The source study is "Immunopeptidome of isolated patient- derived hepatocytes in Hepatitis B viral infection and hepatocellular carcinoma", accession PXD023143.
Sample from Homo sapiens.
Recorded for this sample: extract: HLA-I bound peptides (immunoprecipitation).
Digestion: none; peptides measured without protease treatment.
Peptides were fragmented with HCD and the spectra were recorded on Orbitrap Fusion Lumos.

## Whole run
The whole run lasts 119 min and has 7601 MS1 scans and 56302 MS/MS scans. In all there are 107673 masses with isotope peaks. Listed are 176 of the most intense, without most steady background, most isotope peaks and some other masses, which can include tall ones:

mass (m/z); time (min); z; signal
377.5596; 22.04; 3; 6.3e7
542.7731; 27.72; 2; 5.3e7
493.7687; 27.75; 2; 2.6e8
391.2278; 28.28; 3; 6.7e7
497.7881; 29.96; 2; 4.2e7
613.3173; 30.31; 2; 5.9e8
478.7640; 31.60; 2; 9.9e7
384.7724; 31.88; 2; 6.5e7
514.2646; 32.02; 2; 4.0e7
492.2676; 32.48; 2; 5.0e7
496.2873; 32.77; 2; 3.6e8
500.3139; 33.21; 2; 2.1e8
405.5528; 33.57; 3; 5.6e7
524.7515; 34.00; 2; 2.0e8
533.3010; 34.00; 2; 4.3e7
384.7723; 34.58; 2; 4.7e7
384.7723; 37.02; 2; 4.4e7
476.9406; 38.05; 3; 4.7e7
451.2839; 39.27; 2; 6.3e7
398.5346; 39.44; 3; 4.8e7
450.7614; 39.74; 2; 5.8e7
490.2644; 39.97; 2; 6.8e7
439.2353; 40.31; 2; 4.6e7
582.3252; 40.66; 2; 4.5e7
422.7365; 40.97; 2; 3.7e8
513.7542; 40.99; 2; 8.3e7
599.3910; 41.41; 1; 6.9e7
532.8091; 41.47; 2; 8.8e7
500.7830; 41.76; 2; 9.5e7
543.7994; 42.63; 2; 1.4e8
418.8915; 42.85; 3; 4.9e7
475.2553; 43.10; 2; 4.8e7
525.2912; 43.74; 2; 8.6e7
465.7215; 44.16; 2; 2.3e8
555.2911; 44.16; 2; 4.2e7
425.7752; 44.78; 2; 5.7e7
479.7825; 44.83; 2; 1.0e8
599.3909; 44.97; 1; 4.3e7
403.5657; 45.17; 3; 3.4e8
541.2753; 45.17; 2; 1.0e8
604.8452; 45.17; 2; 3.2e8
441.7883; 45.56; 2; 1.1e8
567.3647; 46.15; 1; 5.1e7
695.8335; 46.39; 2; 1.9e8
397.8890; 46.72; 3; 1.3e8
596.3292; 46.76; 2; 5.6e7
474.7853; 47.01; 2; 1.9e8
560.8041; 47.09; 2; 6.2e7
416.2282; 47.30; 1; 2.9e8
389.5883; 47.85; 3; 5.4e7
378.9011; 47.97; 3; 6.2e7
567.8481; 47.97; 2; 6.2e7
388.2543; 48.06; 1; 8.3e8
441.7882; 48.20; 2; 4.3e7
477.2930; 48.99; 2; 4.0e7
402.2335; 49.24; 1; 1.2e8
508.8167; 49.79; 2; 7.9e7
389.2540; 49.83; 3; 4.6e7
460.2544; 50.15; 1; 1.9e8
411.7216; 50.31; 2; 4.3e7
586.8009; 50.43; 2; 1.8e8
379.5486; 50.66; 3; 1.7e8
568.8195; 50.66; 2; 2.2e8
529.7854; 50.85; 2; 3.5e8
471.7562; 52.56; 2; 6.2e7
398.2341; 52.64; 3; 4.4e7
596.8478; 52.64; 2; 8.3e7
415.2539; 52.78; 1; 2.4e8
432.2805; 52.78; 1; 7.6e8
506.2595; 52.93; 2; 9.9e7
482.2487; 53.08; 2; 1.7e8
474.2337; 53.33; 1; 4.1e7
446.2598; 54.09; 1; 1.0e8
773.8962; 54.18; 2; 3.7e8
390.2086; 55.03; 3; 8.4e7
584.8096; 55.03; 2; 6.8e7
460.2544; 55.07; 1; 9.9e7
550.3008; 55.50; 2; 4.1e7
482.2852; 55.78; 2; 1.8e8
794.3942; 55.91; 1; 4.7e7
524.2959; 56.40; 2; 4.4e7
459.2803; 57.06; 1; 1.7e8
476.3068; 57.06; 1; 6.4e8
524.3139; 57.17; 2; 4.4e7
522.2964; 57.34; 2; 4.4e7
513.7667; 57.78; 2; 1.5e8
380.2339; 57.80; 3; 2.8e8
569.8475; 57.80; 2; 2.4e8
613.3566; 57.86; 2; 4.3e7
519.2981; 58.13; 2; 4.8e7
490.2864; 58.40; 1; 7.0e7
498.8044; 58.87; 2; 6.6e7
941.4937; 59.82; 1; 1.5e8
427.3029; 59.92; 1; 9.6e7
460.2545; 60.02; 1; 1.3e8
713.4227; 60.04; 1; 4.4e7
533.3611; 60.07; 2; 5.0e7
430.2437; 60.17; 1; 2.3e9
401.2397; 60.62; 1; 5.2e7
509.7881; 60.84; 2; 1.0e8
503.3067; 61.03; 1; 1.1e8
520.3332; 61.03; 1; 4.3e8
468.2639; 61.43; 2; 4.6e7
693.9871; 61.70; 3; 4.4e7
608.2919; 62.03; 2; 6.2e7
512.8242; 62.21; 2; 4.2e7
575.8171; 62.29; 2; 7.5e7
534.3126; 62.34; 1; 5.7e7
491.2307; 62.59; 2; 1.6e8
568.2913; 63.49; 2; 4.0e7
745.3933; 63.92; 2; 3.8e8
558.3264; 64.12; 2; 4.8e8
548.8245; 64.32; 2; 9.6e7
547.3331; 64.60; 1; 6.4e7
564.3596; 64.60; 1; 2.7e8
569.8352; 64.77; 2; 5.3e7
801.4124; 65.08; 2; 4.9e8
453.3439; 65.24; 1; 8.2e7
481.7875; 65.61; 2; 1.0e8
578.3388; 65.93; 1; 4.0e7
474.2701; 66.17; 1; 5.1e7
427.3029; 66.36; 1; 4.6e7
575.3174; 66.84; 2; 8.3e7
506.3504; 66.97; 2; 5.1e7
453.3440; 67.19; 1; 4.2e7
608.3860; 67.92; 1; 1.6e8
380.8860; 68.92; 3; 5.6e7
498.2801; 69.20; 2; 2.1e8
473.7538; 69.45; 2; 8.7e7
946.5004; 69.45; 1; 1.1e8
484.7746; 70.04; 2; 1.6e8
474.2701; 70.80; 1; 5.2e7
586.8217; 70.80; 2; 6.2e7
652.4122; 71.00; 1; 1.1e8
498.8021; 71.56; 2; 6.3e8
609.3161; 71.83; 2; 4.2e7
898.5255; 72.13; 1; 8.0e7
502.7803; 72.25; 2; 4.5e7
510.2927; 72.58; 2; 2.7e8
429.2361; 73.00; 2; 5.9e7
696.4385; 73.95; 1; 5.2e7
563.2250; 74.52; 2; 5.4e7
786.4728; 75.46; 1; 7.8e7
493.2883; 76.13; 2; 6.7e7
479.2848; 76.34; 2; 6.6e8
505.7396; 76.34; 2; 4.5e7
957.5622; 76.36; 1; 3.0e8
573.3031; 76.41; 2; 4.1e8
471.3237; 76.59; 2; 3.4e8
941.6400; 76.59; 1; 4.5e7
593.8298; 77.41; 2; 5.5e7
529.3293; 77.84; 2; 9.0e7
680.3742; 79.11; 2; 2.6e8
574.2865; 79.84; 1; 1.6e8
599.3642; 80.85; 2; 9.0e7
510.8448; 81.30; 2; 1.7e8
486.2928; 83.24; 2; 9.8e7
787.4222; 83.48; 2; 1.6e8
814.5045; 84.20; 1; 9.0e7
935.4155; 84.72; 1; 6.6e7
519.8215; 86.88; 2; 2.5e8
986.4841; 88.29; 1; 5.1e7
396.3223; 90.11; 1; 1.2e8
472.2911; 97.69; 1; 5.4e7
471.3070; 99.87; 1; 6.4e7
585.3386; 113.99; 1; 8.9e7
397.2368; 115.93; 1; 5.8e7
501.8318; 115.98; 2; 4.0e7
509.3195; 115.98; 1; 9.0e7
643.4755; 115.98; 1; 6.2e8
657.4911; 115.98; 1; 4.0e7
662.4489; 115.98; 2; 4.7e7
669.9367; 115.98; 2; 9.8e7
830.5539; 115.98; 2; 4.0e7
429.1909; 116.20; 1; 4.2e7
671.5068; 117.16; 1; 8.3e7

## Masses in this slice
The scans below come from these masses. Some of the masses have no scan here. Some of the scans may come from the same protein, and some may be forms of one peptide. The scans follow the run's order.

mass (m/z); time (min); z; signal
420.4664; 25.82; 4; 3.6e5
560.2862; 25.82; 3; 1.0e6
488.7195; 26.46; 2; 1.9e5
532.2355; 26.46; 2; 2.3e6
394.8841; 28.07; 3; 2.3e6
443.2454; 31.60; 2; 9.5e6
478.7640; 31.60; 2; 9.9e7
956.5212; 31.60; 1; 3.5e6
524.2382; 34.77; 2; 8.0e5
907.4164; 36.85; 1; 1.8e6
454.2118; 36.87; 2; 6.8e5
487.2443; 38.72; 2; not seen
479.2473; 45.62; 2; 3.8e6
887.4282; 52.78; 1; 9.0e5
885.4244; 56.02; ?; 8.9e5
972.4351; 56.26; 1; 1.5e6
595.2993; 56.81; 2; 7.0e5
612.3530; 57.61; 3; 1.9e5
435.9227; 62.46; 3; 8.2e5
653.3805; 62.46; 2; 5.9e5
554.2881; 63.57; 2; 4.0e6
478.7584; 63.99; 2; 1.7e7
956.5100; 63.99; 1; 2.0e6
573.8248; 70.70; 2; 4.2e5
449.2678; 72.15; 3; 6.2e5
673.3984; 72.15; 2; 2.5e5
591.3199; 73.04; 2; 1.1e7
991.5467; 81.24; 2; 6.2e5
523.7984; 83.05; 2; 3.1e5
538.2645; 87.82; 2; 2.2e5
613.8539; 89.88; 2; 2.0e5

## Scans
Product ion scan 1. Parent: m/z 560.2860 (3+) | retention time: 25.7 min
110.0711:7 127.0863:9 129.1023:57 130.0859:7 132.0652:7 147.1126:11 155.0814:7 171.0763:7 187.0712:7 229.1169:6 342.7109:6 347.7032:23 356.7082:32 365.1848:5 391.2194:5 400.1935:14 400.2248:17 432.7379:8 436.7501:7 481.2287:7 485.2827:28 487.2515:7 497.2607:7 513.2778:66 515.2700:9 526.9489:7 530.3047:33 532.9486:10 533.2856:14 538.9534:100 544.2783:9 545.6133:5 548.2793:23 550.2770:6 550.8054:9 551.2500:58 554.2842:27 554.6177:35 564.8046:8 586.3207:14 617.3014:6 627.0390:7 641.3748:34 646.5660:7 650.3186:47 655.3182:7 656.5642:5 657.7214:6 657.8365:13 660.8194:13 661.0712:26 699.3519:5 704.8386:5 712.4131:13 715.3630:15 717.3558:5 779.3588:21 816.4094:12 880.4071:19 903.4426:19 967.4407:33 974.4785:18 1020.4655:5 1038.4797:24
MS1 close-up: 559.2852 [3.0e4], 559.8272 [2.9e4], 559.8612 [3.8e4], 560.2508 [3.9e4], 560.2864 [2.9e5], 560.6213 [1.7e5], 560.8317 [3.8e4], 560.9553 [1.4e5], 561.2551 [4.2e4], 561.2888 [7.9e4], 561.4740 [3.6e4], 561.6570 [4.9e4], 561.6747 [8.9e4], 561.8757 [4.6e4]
Peak identities:
147.1126: y1+ +K
365.1848: y3+ +M(ox)A
551.2500: y5+ +GE
650.3186: y6+ +V
779.3588: y7+ +E
880.4071: y8+ +T
967.4407: y9+ +S
1038.4797: y10+ +A
400.1935: b3+ +REN
513.2778: b4+ +I
641.3748: b5+ +K
712.4131: b6+ +A
356.7082: b6++
400.2248: b7++ +S
515.2700: b9++ +TE
564.8046: b10++ +V
657.8365: b12++ +GE
129.1023: y1-H2O+
130.0859: y1-NH3+
487.2515: y5-CH4SO+
586.3207: y6-CH4SO+
715.3630: y7-CH4SO+
816.4094: y8-CH4SO+
903.4426: y9-CH4SO+
974.4785: y10-CH4SO+
1020.4655: y10-H2O+
347.7032: b6-H2O++
391.2194: b7-H2O++
485.2827: a4+
538.9534: parent-CH4SO+++
554.2842: parent-H2O+++
187.0712: GE internal
229.1169: EV internal
554.6177: parent-H2O+++ 13C
Possible identities:
1) RENIKASTEVGEM(ox)AK	almost certain, 99%
From: Adenylate kinase 4, mitochondrial (AK4, P27144)

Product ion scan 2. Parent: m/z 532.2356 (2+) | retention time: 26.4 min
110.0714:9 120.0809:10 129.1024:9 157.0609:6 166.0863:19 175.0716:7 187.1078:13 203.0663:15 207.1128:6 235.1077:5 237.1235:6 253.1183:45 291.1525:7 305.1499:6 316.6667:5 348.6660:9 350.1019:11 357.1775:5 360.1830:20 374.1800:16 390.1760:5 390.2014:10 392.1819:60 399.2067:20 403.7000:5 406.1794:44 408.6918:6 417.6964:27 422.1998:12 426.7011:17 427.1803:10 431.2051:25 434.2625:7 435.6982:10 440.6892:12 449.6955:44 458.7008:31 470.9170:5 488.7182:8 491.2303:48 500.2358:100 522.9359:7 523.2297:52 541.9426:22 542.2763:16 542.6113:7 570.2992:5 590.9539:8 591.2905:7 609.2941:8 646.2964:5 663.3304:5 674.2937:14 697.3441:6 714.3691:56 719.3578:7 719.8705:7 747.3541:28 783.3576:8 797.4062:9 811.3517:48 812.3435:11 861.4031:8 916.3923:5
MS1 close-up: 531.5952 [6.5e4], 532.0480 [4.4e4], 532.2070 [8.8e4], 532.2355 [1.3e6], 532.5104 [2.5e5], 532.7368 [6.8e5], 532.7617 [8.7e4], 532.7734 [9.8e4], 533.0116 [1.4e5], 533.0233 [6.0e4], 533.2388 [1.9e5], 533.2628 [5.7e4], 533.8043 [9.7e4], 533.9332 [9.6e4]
Peak identities:
166.0863: y1+ +F
253.1183: y2+ +S
390.1760: y3+ +H
714.3691: y6+ +PRA
861.4031: y7+ +M(ox)
431.2051: y7++
488.7182: y8++ +D
203.0663: b2+ +SD
350.1019: b3+ +M(ox)
674.2937: b6+ +PRA
811.3517: b7+ +H
406.1794: b7++
449.6955: b8++ +S
235.1077: y2-H2O+
697.3441: y6-NH3+
797.4062: y7-CH4SO+
399.2067: y7-CH4SO++
422.1998: y7-H2O++
747.3541: b7-CH4SO+
440.6892: b8-H2O++
175.0716: a2+
646.2964: a6+
783.3576: a7+
500.2358: parent-CH4SO++
523.2297: parent-H2O++
110.0714: Imm-H
120.0809: Imm-F
Possible identities:
1) SDM(ox)PRAHSF	almost certain, 99%
From: SH3 domain-binding protein 2 (SH3BP2, P78314)

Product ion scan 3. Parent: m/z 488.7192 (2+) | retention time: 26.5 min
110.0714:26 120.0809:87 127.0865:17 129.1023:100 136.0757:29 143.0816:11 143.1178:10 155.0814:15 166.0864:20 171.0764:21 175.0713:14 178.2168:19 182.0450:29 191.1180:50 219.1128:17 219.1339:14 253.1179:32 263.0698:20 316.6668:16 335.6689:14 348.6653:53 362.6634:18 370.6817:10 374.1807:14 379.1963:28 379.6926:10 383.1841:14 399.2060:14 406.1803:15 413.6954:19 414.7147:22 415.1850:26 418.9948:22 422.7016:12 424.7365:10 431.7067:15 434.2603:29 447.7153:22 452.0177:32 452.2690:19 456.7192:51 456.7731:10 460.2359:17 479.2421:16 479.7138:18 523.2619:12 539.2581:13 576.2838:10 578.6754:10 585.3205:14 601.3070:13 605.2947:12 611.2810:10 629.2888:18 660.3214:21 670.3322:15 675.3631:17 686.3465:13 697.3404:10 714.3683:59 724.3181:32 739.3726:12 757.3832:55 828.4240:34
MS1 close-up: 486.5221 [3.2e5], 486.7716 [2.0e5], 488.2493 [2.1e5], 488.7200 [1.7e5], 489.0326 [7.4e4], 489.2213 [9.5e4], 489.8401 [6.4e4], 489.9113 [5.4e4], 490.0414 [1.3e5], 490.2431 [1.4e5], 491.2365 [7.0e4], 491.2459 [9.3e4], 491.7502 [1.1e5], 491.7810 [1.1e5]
Peak identities:
166.0864: y1+ +F
253.1179: y2+ +S
714.3683: y6+
263.0698: b2+ +DM(ox)
724.3181: b6+
362.6634: b6++
406.1803: b7++ +S
697.3404: y6-NH3+
523.2619: b5-CH4SO+
660.3214: b6-CH4SO+
456.7192: parent-CH4SO++
479.7138: parent-H2O++
110.0714: Imm-H
120.0809: Imm-F
Possible identities:
1) DM(ox)PRAHSF	about even, 40%
From: SH3 domain-binding protein 2 (SH3BP2, P78314), if the peptide is right

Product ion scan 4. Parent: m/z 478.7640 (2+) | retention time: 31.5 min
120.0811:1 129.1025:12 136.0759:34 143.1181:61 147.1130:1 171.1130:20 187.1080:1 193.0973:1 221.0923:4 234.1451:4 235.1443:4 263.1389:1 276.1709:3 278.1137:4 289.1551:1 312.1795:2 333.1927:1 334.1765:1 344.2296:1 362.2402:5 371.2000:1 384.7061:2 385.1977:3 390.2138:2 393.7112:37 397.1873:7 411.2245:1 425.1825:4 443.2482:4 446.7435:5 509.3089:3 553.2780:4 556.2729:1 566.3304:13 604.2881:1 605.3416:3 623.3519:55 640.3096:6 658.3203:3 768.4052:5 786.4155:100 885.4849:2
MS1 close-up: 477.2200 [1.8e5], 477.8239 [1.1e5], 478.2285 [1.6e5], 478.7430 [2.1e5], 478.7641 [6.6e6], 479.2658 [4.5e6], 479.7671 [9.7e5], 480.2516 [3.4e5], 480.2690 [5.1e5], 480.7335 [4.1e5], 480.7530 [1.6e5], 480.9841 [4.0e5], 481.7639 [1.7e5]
Peak identities:
147.1130: y1+ +K
234.1451: y2+ +S
362.2402: y3+ +K
509.3089: y4+ +F
566.3304: y5+ +G
623.3519: y6+ +G
312.1795: y6++
786.4155: y7+ +Y
393.7112: y7++
885.4849: y8+ +V
443.2482: y8++
171.1130: b2+ +AV
334.1765: b3+ +Y
129.1025: y1-H2O+
344.2296: y3-H2O+
605.3416: y6-H2O+
768.4052: y7-H2O+
384.7061: y7-H2O++
385.1977: y7-NH3++
143.1181: a2+
193.0973: YG-CO internal
221.0923: YG internal
235.1443: VY-CO internal
263.1389: VY internal
276.1709: FK internal
278.1137: YGG internal
333.1927: GFK internal
390.2138: GGFK internal
425.1825: YGGF internal
120.0811: Imm-F
136.0759: Imm-Y
Possible identities:
1) AVYGGFKSK	almost certain, 99%
From: All-trans-retinol dehydrogenase [NAD(+)] ADH1B (ADH1B, P00325)

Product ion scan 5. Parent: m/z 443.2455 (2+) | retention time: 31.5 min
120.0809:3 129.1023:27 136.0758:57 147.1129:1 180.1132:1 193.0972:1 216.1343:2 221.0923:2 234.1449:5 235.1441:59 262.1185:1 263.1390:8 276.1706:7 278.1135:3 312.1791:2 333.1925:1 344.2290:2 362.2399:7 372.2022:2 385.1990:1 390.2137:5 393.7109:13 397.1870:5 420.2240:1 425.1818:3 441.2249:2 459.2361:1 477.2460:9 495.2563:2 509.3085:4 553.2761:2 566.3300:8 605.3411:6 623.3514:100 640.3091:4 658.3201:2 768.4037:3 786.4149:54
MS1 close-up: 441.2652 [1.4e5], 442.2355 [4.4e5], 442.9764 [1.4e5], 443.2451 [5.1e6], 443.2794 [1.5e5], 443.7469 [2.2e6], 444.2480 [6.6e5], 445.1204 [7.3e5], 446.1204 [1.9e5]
Against scan 4, this peptide measures about 71.04 Da lighter. Shared peaks include that scan's y2+, y3+, y4+, y5+, y6+, y6++, y7+ and y7++. Moved by the same mass: that scan's b3+ to 263.1390 (b2+ here).
Peak identities:
147.1129: y1+ +K
234.1449: y2+ +S
362.2399: y3+ +K
509.3085: y4+ +F
566.3300: y5+ +G
623.3514: y6+ +G
312.1791: y6++
786.4149: y7+ +Y
393.7109: y7++
263.1390: b2+ +VY
129.1023: y1-H2O+
216.1343: y2-H2O+
344.2290: y3-H2O+
605.3411: y6-H2O+
768.4037: y7-H2O+
385.1990: y7-NH3++
235.1441: a2+
193.0972: YG-CO internal
221.0923: YG internal
262.1185: GGF internal
276.1706: FK internal
278.1135: YGG internal
333.1925: GFK internal
390.2137: GGFK internal
420.2240: GFKS internal
425.1818: YGGF internal
120.0809: Imm-F
136.0758: Imm-Y
Possible identities:
1) VYGGFKSK	almost certain, 99%
From: All-trans-retinol dehydrogenase [NAD(+)] ADH1B (ADH1B, P00325)

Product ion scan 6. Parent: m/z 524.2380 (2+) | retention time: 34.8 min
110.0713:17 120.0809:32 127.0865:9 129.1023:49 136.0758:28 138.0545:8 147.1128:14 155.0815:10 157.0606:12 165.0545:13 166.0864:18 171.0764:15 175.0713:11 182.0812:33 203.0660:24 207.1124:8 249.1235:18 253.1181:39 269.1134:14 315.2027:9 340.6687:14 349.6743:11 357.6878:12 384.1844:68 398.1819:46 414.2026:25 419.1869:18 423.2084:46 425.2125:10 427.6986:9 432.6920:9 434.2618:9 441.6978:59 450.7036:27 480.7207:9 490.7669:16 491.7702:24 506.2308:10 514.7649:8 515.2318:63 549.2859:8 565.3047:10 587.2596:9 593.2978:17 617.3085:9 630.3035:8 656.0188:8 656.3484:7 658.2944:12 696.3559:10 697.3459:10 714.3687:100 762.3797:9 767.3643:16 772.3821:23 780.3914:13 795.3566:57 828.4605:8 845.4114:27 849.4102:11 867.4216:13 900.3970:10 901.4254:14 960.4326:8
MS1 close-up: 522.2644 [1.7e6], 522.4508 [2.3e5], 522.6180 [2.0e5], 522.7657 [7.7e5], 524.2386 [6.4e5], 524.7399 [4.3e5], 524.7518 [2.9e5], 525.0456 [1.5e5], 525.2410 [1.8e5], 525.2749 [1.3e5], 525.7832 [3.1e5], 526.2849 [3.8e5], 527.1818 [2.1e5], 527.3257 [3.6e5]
Compared with scan 2, this peptide measures about 16.00 Da lighter. Recurring here: that scan's b2+, y1+, y2+ and y6+. Shifted by that mass, divided by the ion's charge: that scan's b6+ to 658.2944, b7+ to 795.3566, b7++ to 398.1819, b8++ to 441.6978, y7+ to 845.4114.
Peak identities:
166.0864: y1+ +F
253.1181: y2+ +S
714.3687: y6+
357.6878: y6++
845.4114: y7+ +M
423.2084: y7++
960.4326: y8+ +D
480.7207: y8++
203.0660: b2+ +SD
587.2596: b5+ +MPR
658.2944: b6+ +A
795.3566: b7+ +H
398.1819: b7++
441.6978: b8++ +S
696.3559: y6-H2O+
697.3459: y6-NH3+
414.2026: y7-H2O++
432.6920: b8-H2O++
175.0713: a2+
630.3035: a6+
767.3643: a7+
515.2318: parent-H2O++
549.2859: PRAHS internal
110.0713: Imm-H
120.0809: Imm-F
Possible identities:
1) SDMPRAHSF	almost certain, 99%
From: SH3 domain-binding protein 2 (SH3BP2, P78314)

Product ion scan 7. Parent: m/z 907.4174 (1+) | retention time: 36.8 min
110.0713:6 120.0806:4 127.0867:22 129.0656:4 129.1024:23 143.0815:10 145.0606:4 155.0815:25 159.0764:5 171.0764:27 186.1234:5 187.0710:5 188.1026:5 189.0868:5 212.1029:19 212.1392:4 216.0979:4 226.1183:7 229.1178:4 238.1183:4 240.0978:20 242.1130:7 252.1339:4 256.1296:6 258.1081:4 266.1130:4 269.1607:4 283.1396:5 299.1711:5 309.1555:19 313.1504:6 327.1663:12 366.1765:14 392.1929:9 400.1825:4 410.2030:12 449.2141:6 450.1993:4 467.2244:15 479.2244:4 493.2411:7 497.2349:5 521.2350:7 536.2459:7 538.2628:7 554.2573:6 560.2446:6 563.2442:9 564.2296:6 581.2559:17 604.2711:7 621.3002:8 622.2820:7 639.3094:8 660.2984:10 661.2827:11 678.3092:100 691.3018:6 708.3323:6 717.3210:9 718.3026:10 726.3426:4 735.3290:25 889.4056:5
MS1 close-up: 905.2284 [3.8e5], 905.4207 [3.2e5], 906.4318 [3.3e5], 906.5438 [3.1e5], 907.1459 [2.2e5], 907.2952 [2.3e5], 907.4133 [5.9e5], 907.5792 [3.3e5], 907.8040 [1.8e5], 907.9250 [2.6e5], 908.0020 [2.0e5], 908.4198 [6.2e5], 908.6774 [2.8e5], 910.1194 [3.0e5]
Peak identities:
581.2559: y5+
678.3092: y6+ +P
735.3290: y7+ +G
327.1663: b4+
538.2628: b6+ +PN
639.3094: b7+ +T
726.3426: b8+ +S
563.2442: y5-H2O+
564.2296: y5-NH3+
660.2984: y6-H2O+
661.2827: y6-NH3+
717.3210: y7-H2O+
718.3026: y7-NH3+
309.1555: b4-H2O+
521.2350: b6-NH3+
621.3002: b7-H2O+
622.2820: b7-NH3+
708.3323: b8-H2O+
299.1711: a4+
889.4056: parent-H2O+
127.0867: GP-CO internal
155.0815: GP internal
159.0764: TG internal
171.0764: TS-H2O internal
188.1026: NT-CO internal
189.0868: TS internal
212.1029: PN internal
216.0979: NT internal
238.1183: TGP-H2O internal
252.1339: GPP internal
256.1296: TGP internal
313.1504: PNT internal
366.1765: GPPN internal
400.1825: PNTS internal
410.2030: PPNT internal
497.2349: PPNTS internal
Possible identities:
1) ATGPPNTSY	almost certain, 99%
From: Tumor susceptibility gene 101 protein (TSG101, Q99816)

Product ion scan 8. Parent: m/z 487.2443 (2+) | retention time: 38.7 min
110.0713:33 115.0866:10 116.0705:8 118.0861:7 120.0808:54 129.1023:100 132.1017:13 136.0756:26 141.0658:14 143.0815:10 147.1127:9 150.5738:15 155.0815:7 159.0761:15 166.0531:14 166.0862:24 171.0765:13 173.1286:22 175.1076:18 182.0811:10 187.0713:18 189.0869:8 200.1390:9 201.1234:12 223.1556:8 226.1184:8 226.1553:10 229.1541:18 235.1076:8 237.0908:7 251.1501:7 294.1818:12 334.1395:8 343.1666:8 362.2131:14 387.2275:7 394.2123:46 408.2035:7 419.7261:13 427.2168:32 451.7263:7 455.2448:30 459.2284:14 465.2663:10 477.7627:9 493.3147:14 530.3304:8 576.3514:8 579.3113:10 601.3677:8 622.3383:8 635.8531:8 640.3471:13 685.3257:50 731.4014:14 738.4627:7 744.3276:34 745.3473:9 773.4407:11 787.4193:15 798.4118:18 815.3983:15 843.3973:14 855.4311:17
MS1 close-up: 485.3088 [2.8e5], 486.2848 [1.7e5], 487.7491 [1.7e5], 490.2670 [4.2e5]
Peak identities:
166.0862: y1+ +F
294.1818: y2+ +K
493.3147: y4+ +AK
640.3471: y5+ +M(ox)
787.4193: y6+ +F
394.2123: y6++
451.7263: y7++ +D
187.0713: b2+ +AD
334.1395: b3+ +F
576.3514: y5-CH4SO+
362.2131: y6-CH4SO++
419.7261: y7-CH4SO++
159.0761: a2+
455.2448: parent-CH4SO++
120.0808: Imm-F
Possible identities:
1) ADFM(ox)AKKF	almost certain, 99%
From: All-trans-retinol dehydrogenase [NAD(+)] ADH1B (ADH1B, P00325) (or a close relative)

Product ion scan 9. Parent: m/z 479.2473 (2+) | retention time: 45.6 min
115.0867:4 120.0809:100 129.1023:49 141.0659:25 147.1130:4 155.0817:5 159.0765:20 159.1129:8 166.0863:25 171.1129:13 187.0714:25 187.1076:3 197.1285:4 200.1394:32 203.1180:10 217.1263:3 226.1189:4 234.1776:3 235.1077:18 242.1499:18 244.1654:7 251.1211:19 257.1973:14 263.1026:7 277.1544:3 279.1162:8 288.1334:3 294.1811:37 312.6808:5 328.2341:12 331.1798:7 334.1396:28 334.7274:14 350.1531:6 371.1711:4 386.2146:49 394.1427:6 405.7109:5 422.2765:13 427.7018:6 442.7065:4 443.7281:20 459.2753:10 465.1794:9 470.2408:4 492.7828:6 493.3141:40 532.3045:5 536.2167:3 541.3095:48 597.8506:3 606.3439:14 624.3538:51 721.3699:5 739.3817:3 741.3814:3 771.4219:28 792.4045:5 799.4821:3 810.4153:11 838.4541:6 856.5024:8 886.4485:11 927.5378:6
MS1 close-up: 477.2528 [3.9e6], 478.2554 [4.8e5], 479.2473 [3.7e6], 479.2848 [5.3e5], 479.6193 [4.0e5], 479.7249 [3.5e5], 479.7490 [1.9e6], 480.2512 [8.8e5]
Relative to scan 8, the neutral mass is about 15.99 Da lighter. The peaks in common include scan 8's b2+, b3+, y1+, y2+ and y4+. Shifted by that mass, divided by the ion's charge: scan 8's y5+ to 624.3538, y6+ to 771.4219, y6++ to 386.2146, y7++ to 443.7281.
Peak identities:
166.0863: y1+ +F
294.1811: y2+ +K
422.2765: y3+ +K
493.3141: y4+ +A
624.3538: y5+ +M
312.6808: y5++
771.4219: y6+ +F
386.2146: y6++
886.4485: y7+ +D
443.7281: y7++
187.0714: b2+ +AD
334.1396: b3+ +F
465.1794: b4+ +M
536.2167: b5+ +A
792.4045: b7+ +KK
277.1544: y2-NH3+
159.0765: a2+
470.2408: parent-H2O++
200.1394: AK internal
235.1077: DF-CO internal
251.1211: FM-CO internal
257.1973: KK internal
263.1026: DF internal
279.1162: FM internal
328.2341: AKK internal
331.1798: MAK internal
350.1531: FMA internal
394.1427: DFM internal
459.2753: MAKK internal
120.0809: Imm-F
Possible identities:
1) ADFMAKKF	almost certain, 99%
From: All-trans-retinol dehydrogenase [NAD(+)] ADH1B (ADH1B, P00325) (or a close relative)

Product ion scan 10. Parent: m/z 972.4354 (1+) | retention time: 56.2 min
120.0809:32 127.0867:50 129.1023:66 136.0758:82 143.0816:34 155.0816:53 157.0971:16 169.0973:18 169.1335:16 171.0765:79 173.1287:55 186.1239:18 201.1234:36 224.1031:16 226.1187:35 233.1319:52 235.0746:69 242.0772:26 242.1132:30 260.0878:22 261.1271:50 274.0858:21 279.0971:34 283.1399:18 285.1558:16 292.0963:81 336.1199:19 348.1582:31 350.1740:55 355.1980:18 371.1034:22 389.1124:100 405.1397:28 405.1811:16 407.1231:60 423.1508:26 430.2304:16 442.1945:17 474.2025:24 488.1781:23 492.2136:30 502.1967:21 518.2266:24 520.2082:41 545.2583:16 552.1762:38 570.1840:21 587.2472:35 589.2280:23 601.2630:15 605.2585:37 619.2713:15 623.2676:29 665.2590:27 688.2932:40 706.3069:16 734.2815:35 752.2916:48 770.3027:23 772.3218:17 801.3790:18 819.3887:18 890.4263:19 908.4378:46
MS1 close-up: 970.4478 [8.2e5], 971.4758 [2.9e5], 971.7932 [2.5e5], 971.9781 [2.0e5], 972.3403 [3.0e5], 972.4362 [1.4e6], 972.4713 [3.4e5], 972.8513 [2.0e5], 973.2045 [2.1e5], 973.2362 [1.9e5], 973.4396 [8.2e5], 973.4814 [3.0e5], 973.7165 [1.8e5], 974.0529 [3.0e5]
Peak identities:
350.1740: y3+ +M(ox)LA
772.3218: y7+
201.1234: b2+ +SL
623.2676: b6+
770.3027: b7+ +M(ox)
430.2304: y5-CH4SO+
545.2583: y6-CH4SO+
518.2266: b5-H2O+
605.2585: b6-H2O+
706.3069: b7-CH4SO+
752.2916: b7-H2O+
819.3887: b8-CH4SO+
173.1287: a2+
908.4378: parent-CH4SO+
136.0758: Imm-Y
Possible identities:
1) SLYDGSM(ox)LA	highly likely, 90%
From: Cocaine esterase (CES2, O00748)

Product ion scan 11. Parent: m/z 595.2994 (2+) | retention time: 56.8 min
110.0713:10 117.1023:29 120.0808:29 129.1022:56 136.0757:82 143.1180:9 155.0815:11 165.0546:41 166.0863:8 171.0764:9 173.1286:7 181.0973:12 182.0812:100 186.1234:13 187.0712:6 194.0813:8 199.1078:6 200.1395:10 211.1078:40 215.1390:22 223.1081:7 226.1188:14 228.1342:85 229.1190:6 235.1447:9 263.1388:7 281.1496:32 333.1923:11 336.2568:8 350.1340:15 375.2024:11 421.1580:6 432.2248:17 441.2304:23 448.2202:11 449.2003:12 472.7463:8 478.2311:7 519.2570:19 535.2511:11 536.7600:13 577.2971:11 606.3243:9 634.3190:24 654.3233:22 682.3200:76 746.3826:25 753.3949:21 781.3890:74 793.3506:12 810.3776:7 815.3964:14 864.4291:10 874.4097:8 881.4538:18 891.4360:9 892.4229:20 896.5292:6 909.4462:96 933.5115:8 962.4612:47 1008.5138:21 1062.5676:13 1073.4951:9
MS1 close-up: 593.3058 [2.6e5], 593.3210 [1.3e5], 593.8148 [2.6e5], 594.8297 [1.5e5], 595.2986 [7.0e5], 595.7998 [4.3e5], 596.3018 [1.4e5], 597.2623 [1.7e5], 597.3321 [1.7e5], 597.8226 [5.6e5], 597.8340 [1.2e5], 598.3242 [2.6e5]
Peak identities:
182.0812: y1+ +Y
281.1496: y2+ +V
815.3964: y7+
962.4612: y8+ +F
228.1342: b2+ +VQ
375.2024: b3+ +F
432.2248: b4+ +G
746.3826: b7+ +KDA
909.4462: b8+ +Y
1008.5138: b9+ +V
263.1388: y2-H2O+
1073.4951: y9-NH3+
536.7600: y9-H2O++
211.1078: b2-NH3+
891.4360: b8-H2O+
892.4229: b8-NH3+
200.1395: a2+
881.4538: a8+
186.1234: GK internal
187.0712: DA internal
333.1923: FGK internal
350.1340: DAY internal
448.2202: FGKD internal
449.2003: DAYV internal
478.2311: KDAY internal
120.0808: Imm-F
136.0757: Imm-Y
Possible identities:
1) VQFGKDAYVY	almost certain, 99%
From: MICOS complex subunit MIC27 (APOOL, Q6UXV4)

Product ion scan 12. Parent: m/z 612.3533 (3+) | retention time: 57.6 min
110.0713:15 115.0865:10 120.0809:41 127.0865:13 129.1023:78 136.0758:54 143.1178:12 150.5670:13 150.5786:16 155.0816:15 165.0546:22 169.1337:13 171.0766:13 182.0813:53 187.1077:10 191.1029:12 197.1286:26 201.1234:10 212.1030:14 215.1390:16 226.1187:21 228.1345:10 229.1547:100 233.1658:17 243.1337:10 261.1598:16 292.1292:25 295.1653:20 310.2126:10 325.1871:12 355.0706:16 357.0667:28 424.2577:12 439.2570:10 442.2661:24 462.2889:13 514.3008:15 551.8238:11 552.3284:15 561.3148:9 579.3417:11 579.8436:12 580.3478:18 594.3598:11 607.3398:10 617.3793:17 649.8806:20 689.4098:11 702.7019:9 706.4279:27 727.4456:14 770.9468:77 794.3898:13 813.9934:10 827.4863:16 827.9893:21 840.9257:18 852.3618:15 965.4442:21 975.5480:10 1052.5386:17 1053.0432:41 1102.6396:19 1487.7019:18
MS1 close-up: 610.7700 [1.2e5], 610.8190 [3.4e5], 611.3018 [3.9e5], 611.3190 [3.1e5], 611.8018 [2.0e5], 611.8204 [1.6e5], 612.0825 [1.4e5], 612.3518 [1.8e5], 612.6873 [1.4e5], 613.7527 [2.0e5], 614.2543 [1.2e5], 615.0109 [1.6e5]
Peak identities:
182.0813: y1+ +Y
295.1653: y2+ +L
561.3148: b4+
689.4098: b5+ +K
1102.6396: b9+
551.8238: b9++
649.8806: b11++ +PV
706.4279: b12++ +I
770.9468: b13++ +E
827.4863: b14++ +L
127.0865: b2-NH3++
310.2126: PVI internal
439.2570: PVIE internal
136.0758: Imm-Y
552.3284: b9++ 13C
827.9893: b14++ 13C
Possible identities:
1) LRQYKDVAKPVIELY	almost certain, 99%
From: Adenylate kinase 4, mitochondrial (AK4, P27144)

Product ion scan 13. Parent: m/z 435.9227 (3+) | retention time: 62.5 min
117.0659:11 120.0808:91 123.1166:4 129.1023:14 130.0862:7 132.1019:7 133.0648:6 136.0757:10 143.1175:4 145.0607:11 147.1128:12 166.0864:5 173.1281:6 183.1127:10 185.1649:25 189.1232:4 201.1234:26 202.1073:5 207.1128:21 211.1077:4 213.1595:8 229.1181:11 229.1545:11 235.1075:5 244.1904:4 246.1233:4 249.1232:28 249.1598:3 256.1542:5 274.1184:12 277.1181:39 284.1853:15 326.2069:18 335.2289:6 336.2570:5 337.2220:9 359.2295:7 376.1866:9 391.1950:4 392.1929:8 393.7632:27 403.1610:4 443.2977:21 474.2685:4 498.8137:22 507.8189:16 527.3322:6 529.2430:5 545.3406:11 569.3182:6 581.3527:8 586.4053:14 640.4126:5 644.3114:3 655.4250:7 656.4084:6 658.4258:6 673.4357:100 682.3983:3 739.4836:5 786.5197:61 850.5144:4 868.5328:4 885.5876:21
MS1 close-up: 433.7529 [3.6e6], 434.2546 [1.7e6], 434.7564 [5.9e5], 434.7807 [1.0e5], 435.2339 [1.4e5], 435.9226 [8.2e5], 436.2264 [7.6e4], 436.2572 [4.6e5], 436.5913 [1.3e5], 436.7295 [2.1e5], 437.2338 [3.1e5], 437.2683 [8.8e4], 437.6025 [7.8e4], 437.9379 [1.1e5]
Peak identities:
147.1128: y1+ +K
586.4053: y5+
673.4357: y6+ +S
337.2220: y6++
786.5197: y7+ +I
393.7632: y7++
885.5876: y8+ +V
443.2977: y8++
507.8189: y9++ +E
581.3527: y10++ +F
145.0607: b2+ +GS
129.1023: y1-H2O+
130.0862: y1-NH3+
655.4250: y6-H2O+
656.4084: y6-NH3+
498.8137: y9-H2O++
274.1184: b3-H2O+
403.1610: b4-H2O+
117.0659: a2+
173.1281: IS-CO internal
183.1127: IS-H2O internal
185.1649: VI-CO internal
201.1234: IS internal
207.1128: SF-CO internal
211.1077: EV-H2O internal
213.1595: VI internal
229.1181: EV internal
235.1075: SF internal
249.1232: FE-CO internal
277.1181: FE internal
376.1866: FEV internal
120.0808: Imm-F
Possible identities:
1) GSFEVISGRLLK	almost certain, 99%
From: Probable gluconokinase (IDNK, Q5T6J7)

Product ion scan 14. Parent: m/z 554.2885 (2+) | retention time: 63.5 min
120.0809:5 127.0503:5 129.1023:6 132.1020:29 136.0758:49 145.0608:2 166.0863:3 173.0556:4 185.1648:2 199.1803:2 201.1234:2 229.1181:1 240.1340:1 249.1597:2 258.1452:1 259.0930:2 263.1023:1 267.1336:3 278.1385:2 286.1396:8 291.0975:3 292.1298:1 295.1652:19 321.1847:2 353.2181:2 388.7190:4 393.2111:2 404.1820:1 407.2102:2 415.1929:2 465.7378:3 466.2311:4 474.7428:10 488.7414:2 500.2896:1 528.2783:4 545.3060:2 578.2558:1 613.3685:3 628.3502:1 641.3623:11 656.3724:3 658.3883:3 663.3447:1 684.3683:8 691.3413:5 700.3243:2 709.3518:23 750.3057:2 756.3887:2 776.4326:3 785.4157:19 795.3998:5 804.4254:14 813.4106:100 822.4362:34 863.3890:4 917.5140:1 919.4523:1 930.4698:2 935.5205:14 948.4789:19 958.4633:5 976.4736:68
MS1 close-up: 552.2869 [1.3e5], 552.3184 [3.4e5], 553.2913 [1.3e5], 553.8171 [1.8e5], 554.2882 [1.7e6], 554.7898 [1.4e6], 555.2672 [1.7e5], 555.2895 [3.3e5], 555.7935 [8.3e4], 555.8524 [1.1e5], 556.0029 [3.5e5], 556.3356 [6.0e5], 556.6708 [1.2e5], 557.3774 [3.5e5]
Peak identities:
132.1020: y1+ +I
295.1652: y2+ +Y
709.3518: y5+ +REE
822.4362: y6+ +L
935.5205: y7+ +L
173.0556: b2+ +GD
286.1396: b3+ +L
684.3683: b6+ +LRE
813.4106: b7+ +E
407.2102: b7++
976.4736: b8+ +Y
488.7414: b8++
691.3413: y5-H2O+
804.4254: y6-H2O+
917.5140: y7-H2O+
795.3998: b7-H2O+
958.4633: b8-H2O+
145.0608: a2+
258.1452: a3+
656.3724: a6+
785.4157: a7+
948.4789: a8+
201.1234: DL-CO internal
229.1181: DL internal
259.0930: EE internal
415.1929: REE internal
528.2783: LREE internal
578.2558: REEY internal
136.0758: Imm-Y
Possible identities:
1) GDLLREEYI	almost certain, 99%
From: Cocaine esterase (CES2, O00748)

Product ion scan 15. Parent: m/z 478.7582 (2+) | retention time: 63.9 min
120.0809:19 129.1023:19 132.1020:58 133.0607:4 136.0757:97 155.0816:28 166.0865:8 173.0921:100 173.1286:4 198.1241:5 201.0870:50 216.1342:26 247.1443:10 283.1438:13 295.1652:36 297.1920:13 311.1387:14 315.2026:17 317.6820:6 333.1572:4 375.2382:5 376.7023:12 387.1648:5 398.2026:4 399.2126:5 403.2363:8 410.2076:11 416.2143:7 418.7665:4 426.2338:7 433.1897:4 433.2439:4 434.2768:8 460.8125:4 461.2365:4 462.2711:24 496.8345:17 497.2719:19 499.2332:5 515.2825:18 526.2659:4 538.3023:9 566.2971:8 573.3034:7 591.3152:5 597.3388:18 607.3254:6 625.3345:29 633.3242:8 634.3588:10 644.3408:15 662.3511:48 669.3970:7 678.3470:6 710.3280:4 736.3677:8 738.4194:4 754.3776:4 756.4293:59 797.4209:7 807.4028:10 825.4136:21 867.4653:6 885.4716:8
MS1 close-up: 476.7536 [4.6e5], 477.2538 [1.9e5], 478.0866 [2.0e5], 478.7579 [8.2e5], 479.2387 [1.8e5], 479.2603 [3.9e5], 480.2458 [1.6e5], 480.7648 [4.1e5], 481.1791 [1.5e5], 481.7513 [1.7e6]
Peak identities:
132.1020: y1+ +L
295.1652: y2+ +Y
669.3970: y5+ +KVF
756.4293: y6+ +S
885.4716: y7+ +E
201.0870: b2+ +AE
416.2143: b4+ +SK
515.2825: b5+ +V
662.3511: b6+ +F
825.4136: b7+ +Y
738.4194: y6-H2O+
867.4653: y7-H2O+
398.2026: b4-H2O+
497.2719: b5-H2O+
644.3408: b6-H2O+
807.4028: b7-H2O+
173.0921: a2+
634.3588: a6+
797.4209: a7+
198.1241: SK-H2O internal
216.1342: SK internal
247.1443: VF internal
283.1438: FY-CO internal
297.1920: SKV-H2O internal
311.1387: FY internal
315.2026: SKV internal
375.2382: KVF internal
410.2076: VFY internal
462.2711: SKVF internal
538.3023: KVFY internal
120.0809: Imm-F
136.0757: Imm-Y
Possible identities:
1) AESKVFYL	almost certain, 99%
From: 14-3-3 protein zeta/delta (YWHAZ, P63104)

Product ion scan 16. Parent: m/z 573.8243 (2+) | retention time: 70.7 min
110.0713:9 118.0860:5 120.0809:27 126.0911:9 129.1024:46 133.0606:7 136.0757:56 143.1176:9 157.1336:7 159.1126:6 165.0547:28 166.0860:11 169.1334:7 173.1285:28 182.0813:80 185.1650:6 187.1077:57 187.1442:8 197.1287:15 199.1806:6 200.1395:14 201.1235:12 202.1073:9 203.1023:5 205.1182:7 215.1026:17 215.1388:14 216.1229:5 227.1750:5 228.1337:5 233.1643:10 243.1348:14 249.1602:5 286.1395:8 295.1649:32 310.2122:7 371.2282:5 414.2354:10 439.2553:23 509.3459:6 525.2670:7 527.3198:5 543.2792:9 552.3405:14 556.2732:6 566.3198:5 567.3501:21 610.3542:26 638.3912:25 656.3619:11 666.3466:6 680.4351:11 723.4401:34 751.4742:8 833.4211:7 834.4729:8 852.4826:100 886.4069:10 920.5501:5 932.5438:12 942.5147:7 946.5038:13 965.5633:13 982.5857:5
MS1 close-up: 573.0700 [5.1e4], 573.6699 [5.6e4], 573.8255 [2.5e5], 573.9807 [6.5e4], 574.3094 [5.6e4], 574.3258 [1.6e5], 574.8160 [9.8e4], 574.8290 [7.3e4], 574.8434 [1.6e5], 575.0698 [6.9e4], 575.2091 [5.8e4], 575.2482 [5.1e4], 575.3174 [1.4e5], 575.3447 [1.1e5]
Relative to scan 12, the neutral mass is about 688.40 Da lighter. Recurring here: scan 12's y1+ and y2+. Moved by the same mass: scan 12's b9+ to 414.2354 (b4+ here).
Peak identities:
182.0813: y1+ +Y
295.1649: y2+ +L
932.5438: y8+
215.1026: b2+ +DV
286.1395: b3+ +A
414.2354: b4+ +K
610.3542: b6+ +PV
723.4401: b7+ +I
852.4826: b8+ +E
965.5633: b9+ +L
834.4729: b8-H2O+
187.1077: a2+
169.1334: PV-CO internal
197.1287: PV internal
200.1395: AK internal
215.1388: IE-CO internal
243.1348: IE internal
310.2122: PVI internal
439.2553: PVIE internal
552.3405: PVIEL internal
136.0757: Imm-Y
Possible identities:
1) DVAKPVIELY	almost certain, 99%
From: Adenylate kinase 4, mitochondrial (AK4, P27144)

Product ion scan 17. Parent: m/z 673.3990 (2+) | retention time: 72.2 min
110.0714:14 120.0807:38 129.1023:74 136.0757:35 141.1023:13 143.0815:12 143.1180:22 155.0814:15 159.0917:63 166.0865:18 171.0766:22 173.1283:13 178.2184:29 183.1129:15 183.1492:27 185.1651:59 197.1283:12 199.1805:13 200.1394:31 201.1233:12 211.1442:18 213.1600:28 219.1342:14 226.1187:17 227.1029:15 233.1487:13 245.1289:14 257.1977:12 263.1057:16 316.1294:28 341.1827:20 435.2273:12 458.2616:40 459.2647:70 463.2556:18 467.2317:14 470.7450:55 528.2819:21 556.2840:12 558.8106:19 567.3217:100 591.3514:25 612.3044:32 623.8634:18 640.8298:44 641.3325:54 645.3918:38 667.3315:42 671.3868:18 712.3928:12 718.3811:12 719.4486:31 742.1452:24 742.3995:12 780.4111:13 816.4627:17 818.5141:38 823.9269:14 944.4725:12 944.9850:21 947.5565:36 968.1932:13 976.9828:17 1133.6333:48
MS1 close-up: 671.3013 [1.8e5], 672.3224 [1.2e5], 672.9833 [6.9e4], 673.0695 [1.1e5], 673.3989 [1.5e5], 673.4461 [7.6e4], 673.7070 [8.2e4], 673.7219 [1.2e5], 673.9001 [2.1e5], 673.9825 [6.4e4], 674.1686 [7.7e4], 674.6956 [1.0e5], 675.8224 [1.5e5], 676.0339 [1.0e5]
Peak identities:
219.1342: y2+ +SI
463.2556: y4+ +PF
591.3514: y5+ +K
719.4486: y6+ +K
818.5141: y7+ +V
947.5565: y8+ +E
1133.6333: y9+ +W
567.3217: y9++
623.8634: y10++ +L
213.1600: b2+ +VL
528.2819: b4+ +WE
201.1233: y2-H2O+
558.8106: y9-NH3++
185.1651: a2+
120.0807: Imm-F
159.0917: Imm-W
Possible identities:
1) VLWEVKKPFSI	almost certain, 99%
From: All-trans-retinol dehydrogenase [NAD(+)] ADH1B (ADH1B, P00325)

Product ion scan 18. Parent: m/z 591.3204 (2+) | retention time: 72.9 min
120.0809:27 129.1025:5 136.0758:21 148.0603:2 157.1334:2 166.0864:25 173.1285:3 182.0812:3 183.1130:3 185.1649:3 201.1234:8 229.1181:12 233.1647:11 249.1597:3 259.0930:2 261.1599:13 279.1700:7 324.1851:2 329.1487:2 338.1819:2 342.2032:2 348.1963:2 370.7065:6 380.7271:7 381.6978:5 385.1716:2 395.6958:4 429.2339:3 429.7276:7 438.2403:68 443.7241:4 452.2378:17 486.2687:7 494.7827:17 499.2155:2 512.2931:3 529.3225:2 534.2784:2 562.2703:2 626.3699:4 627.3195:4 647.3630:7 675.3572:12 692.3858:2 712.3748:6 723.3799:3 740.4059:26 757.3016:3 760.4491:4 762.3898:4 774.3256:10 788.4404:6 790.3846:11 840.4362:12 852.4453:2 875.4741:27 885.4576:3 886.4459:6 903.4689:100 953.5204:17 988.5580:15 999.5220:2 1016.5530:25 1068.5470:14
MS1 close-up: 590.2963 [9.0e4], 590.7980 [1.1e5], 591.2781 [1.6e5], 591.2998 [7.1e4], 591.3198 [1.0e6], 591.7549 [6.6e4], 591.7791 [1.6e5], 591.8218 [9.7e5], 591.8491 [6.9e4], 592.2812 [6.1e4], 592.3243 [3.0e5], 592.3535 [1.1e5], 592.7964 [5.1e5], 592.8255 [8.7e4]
Peak identities:
166.0864: y1+ +F
279.1700: y2+ +I
712.3748: y5+ +RNY
840.4362: y6+ +Q
953.5204: y7+ +L
1068.5470: y8+ +D
229.1181: b2+ +LD
342.2032: b3+ +L
740.4059: b6+ +QRN
370.7065: b6++
903.4689: b7+ +Y
452.2378: b7++
1016.5530: b8+ +I
261.1599: y2-H2O+
723.3799: b6-NH3+
885.4576: b7-H2O+
886.4459: b7-NH3+
443.7241: b7-NH3++
999.5220: b8-NH3+
201.1234: a2+
875.4741: a7+
988.5580: a8+
512.2931: LQRN internal
562.2703: QRNY internal
120.0809: Imm-F
136.0758: Imm-Y
Possible identities:
1) LDLQRNYIF	almost certain, 99%
From: Transforming growth factor beta activator LRRC33 (NRROS, Q86YC3)

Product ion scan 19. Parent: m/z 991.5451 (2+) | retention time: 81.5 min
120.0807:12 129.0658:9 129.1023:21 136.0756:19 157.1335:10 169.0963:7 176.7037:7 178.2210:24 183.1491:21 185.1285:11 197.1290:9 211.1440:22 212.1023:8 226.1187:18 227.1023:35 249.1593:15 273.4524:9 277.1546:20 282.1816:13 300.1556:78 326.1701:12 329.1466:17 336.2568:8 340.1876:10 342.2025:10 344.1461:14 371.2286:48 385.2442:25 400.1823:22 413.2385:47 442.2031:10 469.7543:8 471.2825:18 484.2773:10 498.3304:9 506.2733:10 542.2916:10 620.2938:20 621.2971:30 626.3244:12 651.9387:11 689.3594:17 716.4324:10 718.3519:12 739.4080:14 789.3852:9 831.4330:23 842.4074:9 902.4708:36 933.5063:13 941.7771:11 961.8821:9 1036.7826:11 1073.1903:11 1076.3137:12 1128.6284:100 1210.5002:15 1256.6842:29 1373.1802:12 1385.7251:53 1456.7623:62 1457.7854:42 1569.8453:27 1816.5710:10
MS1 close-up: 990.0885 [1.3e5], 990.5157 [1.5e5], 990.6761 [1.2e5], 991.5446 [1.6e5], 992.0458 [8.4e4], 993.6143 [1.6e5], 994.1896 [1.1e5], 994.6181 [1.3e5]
Peak identities:
716.4324: y6+
1128.6284: y10+
1256.6842: y11+ +Q
1385.7251: y12+ +E
1456.7623: y13+ +A
1569.8453: y14+ +I
185.1285: b2+ +AI
300.1556: b3+ +D
413.2385: b4+ +L
933.5063: b9-H2O+
157.1335: a2+
385.2442: a4+
329.1466: AEQ internal
342.2025: IDL internal
Possible identities:
1) AIDLIAEQPVSEVETRVI	highly likely, 90%
From: NADH dehydrogenase [ubiquinone] iron-sulfur protein 6, mitochondrial (NDUFS6, O75380)

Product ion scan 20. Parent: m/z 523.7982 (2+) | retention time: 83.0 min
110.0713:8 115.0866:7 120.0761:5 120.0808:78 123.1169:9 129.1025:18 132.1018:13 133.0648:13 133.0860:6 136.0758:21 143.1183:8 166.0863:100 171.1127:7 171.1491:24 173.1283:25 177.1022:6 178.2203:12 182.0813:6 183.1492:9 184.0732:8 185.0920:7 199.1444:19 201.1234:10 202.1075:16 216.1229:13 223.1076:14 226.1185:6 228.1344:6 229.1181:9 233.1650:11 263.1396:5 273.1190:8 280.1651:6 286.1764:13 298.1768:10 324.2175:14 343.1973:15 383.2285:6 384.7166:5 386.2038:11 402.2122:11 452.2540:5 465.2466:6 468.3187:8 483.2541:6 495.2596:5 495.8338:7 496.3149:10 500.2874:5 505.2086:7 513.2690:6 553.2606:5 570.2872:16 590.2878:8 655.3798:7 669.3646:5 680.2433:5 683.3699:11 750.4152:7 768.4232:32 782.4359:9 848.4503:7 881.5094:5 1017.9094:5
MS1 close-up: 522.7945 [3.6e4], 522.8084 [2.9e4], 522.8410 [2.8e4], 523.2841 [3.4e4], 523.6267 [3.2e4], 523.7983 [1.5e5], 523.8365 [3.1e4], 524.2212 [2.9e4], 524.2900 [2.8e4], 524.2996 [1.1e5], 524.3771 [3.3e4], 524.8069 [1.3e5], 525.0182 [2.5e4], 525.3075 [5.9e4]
Peak identities:
166.0863: y1+ +F
848.4503: y8+
199.1444: b2+ +VV
286.1764: b3+ +S
383.2285: b4+ +P
496.3149: b5+ +I
768.4232: b8+ +SQG
881.5094: b9+ +L
750.4152: b8-H2O+
171.1491: a2+
468.3187: a5+
273.1190: SQG internal
280.1651: SPI-H2O internal
298.1768: SPI internal
386.2038: ISQG internal
483.2541: PISQG internal
120.0808: Imm-F
Possible identities:
1) VVSPISQGLF	almost certain, 99%
From: Cocaine esterase (CES2, O00748)

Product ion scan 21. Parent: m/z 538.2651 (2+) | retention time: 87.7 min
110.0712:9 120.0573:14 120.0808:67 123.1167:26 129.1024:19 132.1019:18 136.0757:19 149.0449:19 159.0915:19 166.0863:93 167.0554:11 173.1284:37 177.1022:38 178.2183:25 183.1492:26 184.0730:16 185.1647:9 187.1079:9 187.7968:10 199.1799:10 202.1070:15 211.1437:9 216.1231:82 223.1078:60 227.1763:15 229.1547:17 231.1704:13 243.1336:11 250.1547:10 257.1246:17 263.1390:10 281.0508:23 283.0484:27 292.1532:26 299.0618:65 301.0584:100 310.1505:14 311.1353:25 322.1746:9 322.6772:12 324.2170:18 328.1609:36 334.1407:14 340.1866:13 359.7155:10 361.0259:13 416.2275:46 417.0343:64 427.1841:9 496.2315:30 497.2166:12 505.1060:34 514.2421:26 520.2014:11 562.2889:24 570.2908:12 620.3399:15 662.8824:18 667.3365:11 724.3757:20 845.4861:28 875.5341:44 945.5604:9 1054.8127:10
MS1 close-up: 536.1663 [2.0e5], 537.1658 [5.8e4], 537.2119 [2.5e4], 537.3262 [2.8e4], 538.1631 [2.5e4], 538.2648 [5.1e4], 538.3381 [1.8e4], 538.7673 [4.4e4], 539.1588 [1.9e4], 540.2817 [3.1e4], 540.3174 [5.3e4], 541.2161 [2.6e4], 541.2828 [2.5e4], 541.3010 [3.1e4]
Peak identities:
166.0863: y1+ +F
223.1078: y2+ +G
562.2889: y5+ +PLE
257.1246: b2+ +QQ
328.1609: b3+ +A
514.2421: b4+ +W
724.3757: b6+ +PL
334.1407: y3-H2O+
310.1505: b3-H2O+
311.1353: b3-NH3+
496.2315: b4-H2O+
497.2166: b4-NH3+
322.1746: PLE-H2O internal
340.1866: PLE internal
120.0808: Imm-F
159.0915: Imm-W
Possible identities:
1) QQAWPLEGF	almost certain, 99%
From: Tetratricopeptide repeat protein 17 (TTC17, Q96AE7)

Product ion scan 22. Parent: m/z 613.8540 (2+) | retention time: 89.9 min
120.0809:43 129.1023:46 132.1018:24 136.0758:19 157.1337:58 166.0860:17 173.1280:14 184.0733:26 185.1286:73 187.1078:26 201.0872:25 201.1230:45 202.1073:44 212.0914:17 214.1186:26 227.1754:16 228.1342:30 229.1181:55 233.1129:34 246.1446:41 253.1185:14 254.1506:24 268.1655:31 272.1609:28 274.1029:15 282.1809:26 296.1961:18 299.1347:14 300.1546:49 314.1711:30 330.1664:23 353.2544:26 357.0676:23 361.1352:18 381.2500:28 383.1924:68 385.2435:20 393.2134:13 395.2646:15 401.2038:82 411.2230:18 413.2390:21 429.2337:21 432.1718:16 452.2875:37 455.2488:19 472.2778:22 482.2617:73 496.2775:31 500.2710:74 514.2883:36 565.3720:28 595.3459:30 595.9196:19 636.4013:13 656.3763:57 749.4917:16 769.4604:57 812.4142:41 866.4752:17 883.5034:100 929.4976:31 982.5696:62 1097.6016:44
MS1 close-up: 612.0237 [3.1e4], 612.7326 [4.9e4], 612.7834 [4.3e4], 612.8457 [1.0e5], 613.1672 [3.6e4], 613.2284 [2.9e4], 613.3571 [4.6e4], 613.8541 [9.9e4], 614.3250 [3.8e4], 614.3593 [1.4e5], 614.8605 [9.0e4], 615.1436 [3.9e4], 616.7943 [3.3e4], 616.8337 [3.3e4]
Peak identities:
233.1129: y2+ +DV
929.4976: y10+
185.1286: b2+ +AL
395.2646: b4+ +LP
452.2875: b5+ +G
565.3720: b6+ +L
749.4917: b8+ +IA
157.1337: a2+
Possible identities:
1) ALLPGLIASSADV	highly likely, 90%
From: Cocaine esterase (CES2, O00748)
Likely also present: KLWDIINVNI/2 at m/z 614.36, with y1+ 132.1018, y2+ 246.1446, b5+ 656.3763, b6+ 769.4604, b7+ 883.5034, b8+ 982.5696

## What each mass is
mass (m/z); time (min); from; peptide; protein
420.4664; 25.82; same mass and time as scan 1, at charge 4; RENIKASTEVGEM(ox)AK; AK4
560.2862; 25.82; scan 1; RENIKASTEVGEM(ox)AK; AK4
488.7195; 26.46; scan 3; DM(ox)PRAHSF (only a guess); SH3BP2, if the peptide is right
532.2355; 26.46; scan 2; SDM(ox)PRAHSF; SH3BP2
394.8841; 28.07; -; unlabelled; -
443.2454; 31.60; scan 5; VYGGFKSK; ADH1B
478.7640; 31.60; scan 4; AVYGGFKSK; ADH1B
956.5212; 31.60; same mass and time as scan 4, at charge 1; AVYGGFKSK; ADH1B
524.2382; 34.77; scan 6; SDMPRAHSF; SH3BP2
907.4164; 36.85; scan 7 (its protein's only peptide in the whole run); ATGPPNTSY; TSG101 (rests on one peptide)
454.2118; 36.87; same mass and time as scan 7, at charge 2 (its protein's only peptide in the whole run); ATGPPNTSY; TSG101 (rests on one peptide)
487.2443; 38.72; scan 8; ADFM(ox)AKKF; ADH1B (or a close relative)
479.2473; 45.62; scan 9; ADFMAKKF; ADH1B (or a close relative)
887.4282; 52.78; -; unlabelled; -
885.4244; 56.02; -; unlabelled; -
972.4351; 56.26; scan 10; SLYDGSM(ox)LA; CES2
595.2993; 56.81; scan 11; VQFGKDAYVY; APOOL
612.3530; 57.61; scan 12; LRQYKDVAKPVIELY; AK4
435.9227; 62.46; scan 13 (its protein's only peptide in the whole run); GSFEVISGRLLK; IDNK (rests on one peptide)
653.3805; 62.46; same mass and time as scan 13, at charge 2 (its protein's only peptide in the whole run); GSFEVISGRLLK; IDNK (rests on one peptide)
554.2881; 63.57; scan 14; GDLLREEYI; CES2
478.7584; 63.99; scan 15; AESKVFYL; YWHAZ
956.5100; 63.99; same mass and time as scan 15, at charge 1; AESKVFYL; YWHAZ
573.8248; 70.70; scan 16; DVAKPVIELY; AK4
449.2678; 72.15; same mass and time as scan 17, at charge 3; VLWEVKKPFSI; ADH1B
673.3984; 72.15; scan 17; VLWEVKKPFSI; ADH1B
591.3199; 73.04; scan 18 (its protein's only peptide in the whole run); LDLQRNYIF; NRROS (rests on one peptide)
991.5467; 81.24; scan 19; AIDLIAEQPVSEVETRVI; NDUFS6
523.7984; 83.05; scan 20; VVSPISQGLF; CES2
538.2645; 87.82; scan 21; QQAWPLEGF; TTC17
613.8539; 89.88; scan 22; ALLPGLIASSADV; CES2

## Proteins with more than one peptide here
- Scans 1, 12 and 16: 3 peptides of Adenylate kinase 4, mitochondrial (AK4, P27144). These scans cover residues 41-55 and 171-185 of its 223 residues.
- Scans 4, 5, 8, 9 and 17: 4 peptides of All-trans-retinol dehydrogenase [NAD(+)] ADH1B (ADH1B, P00325). These scans cover residues 14-24, 318-326 and 334-341 of its 375 residues. 1 of the peptides could also come from a close relative.
- Scans 10, 14, 20 and 22: 4 peptides of Cocaine esterase (CES2, O00748). These scans cover residues 157-165, 238-247, 257-269 and 386-394 of its 559 residues.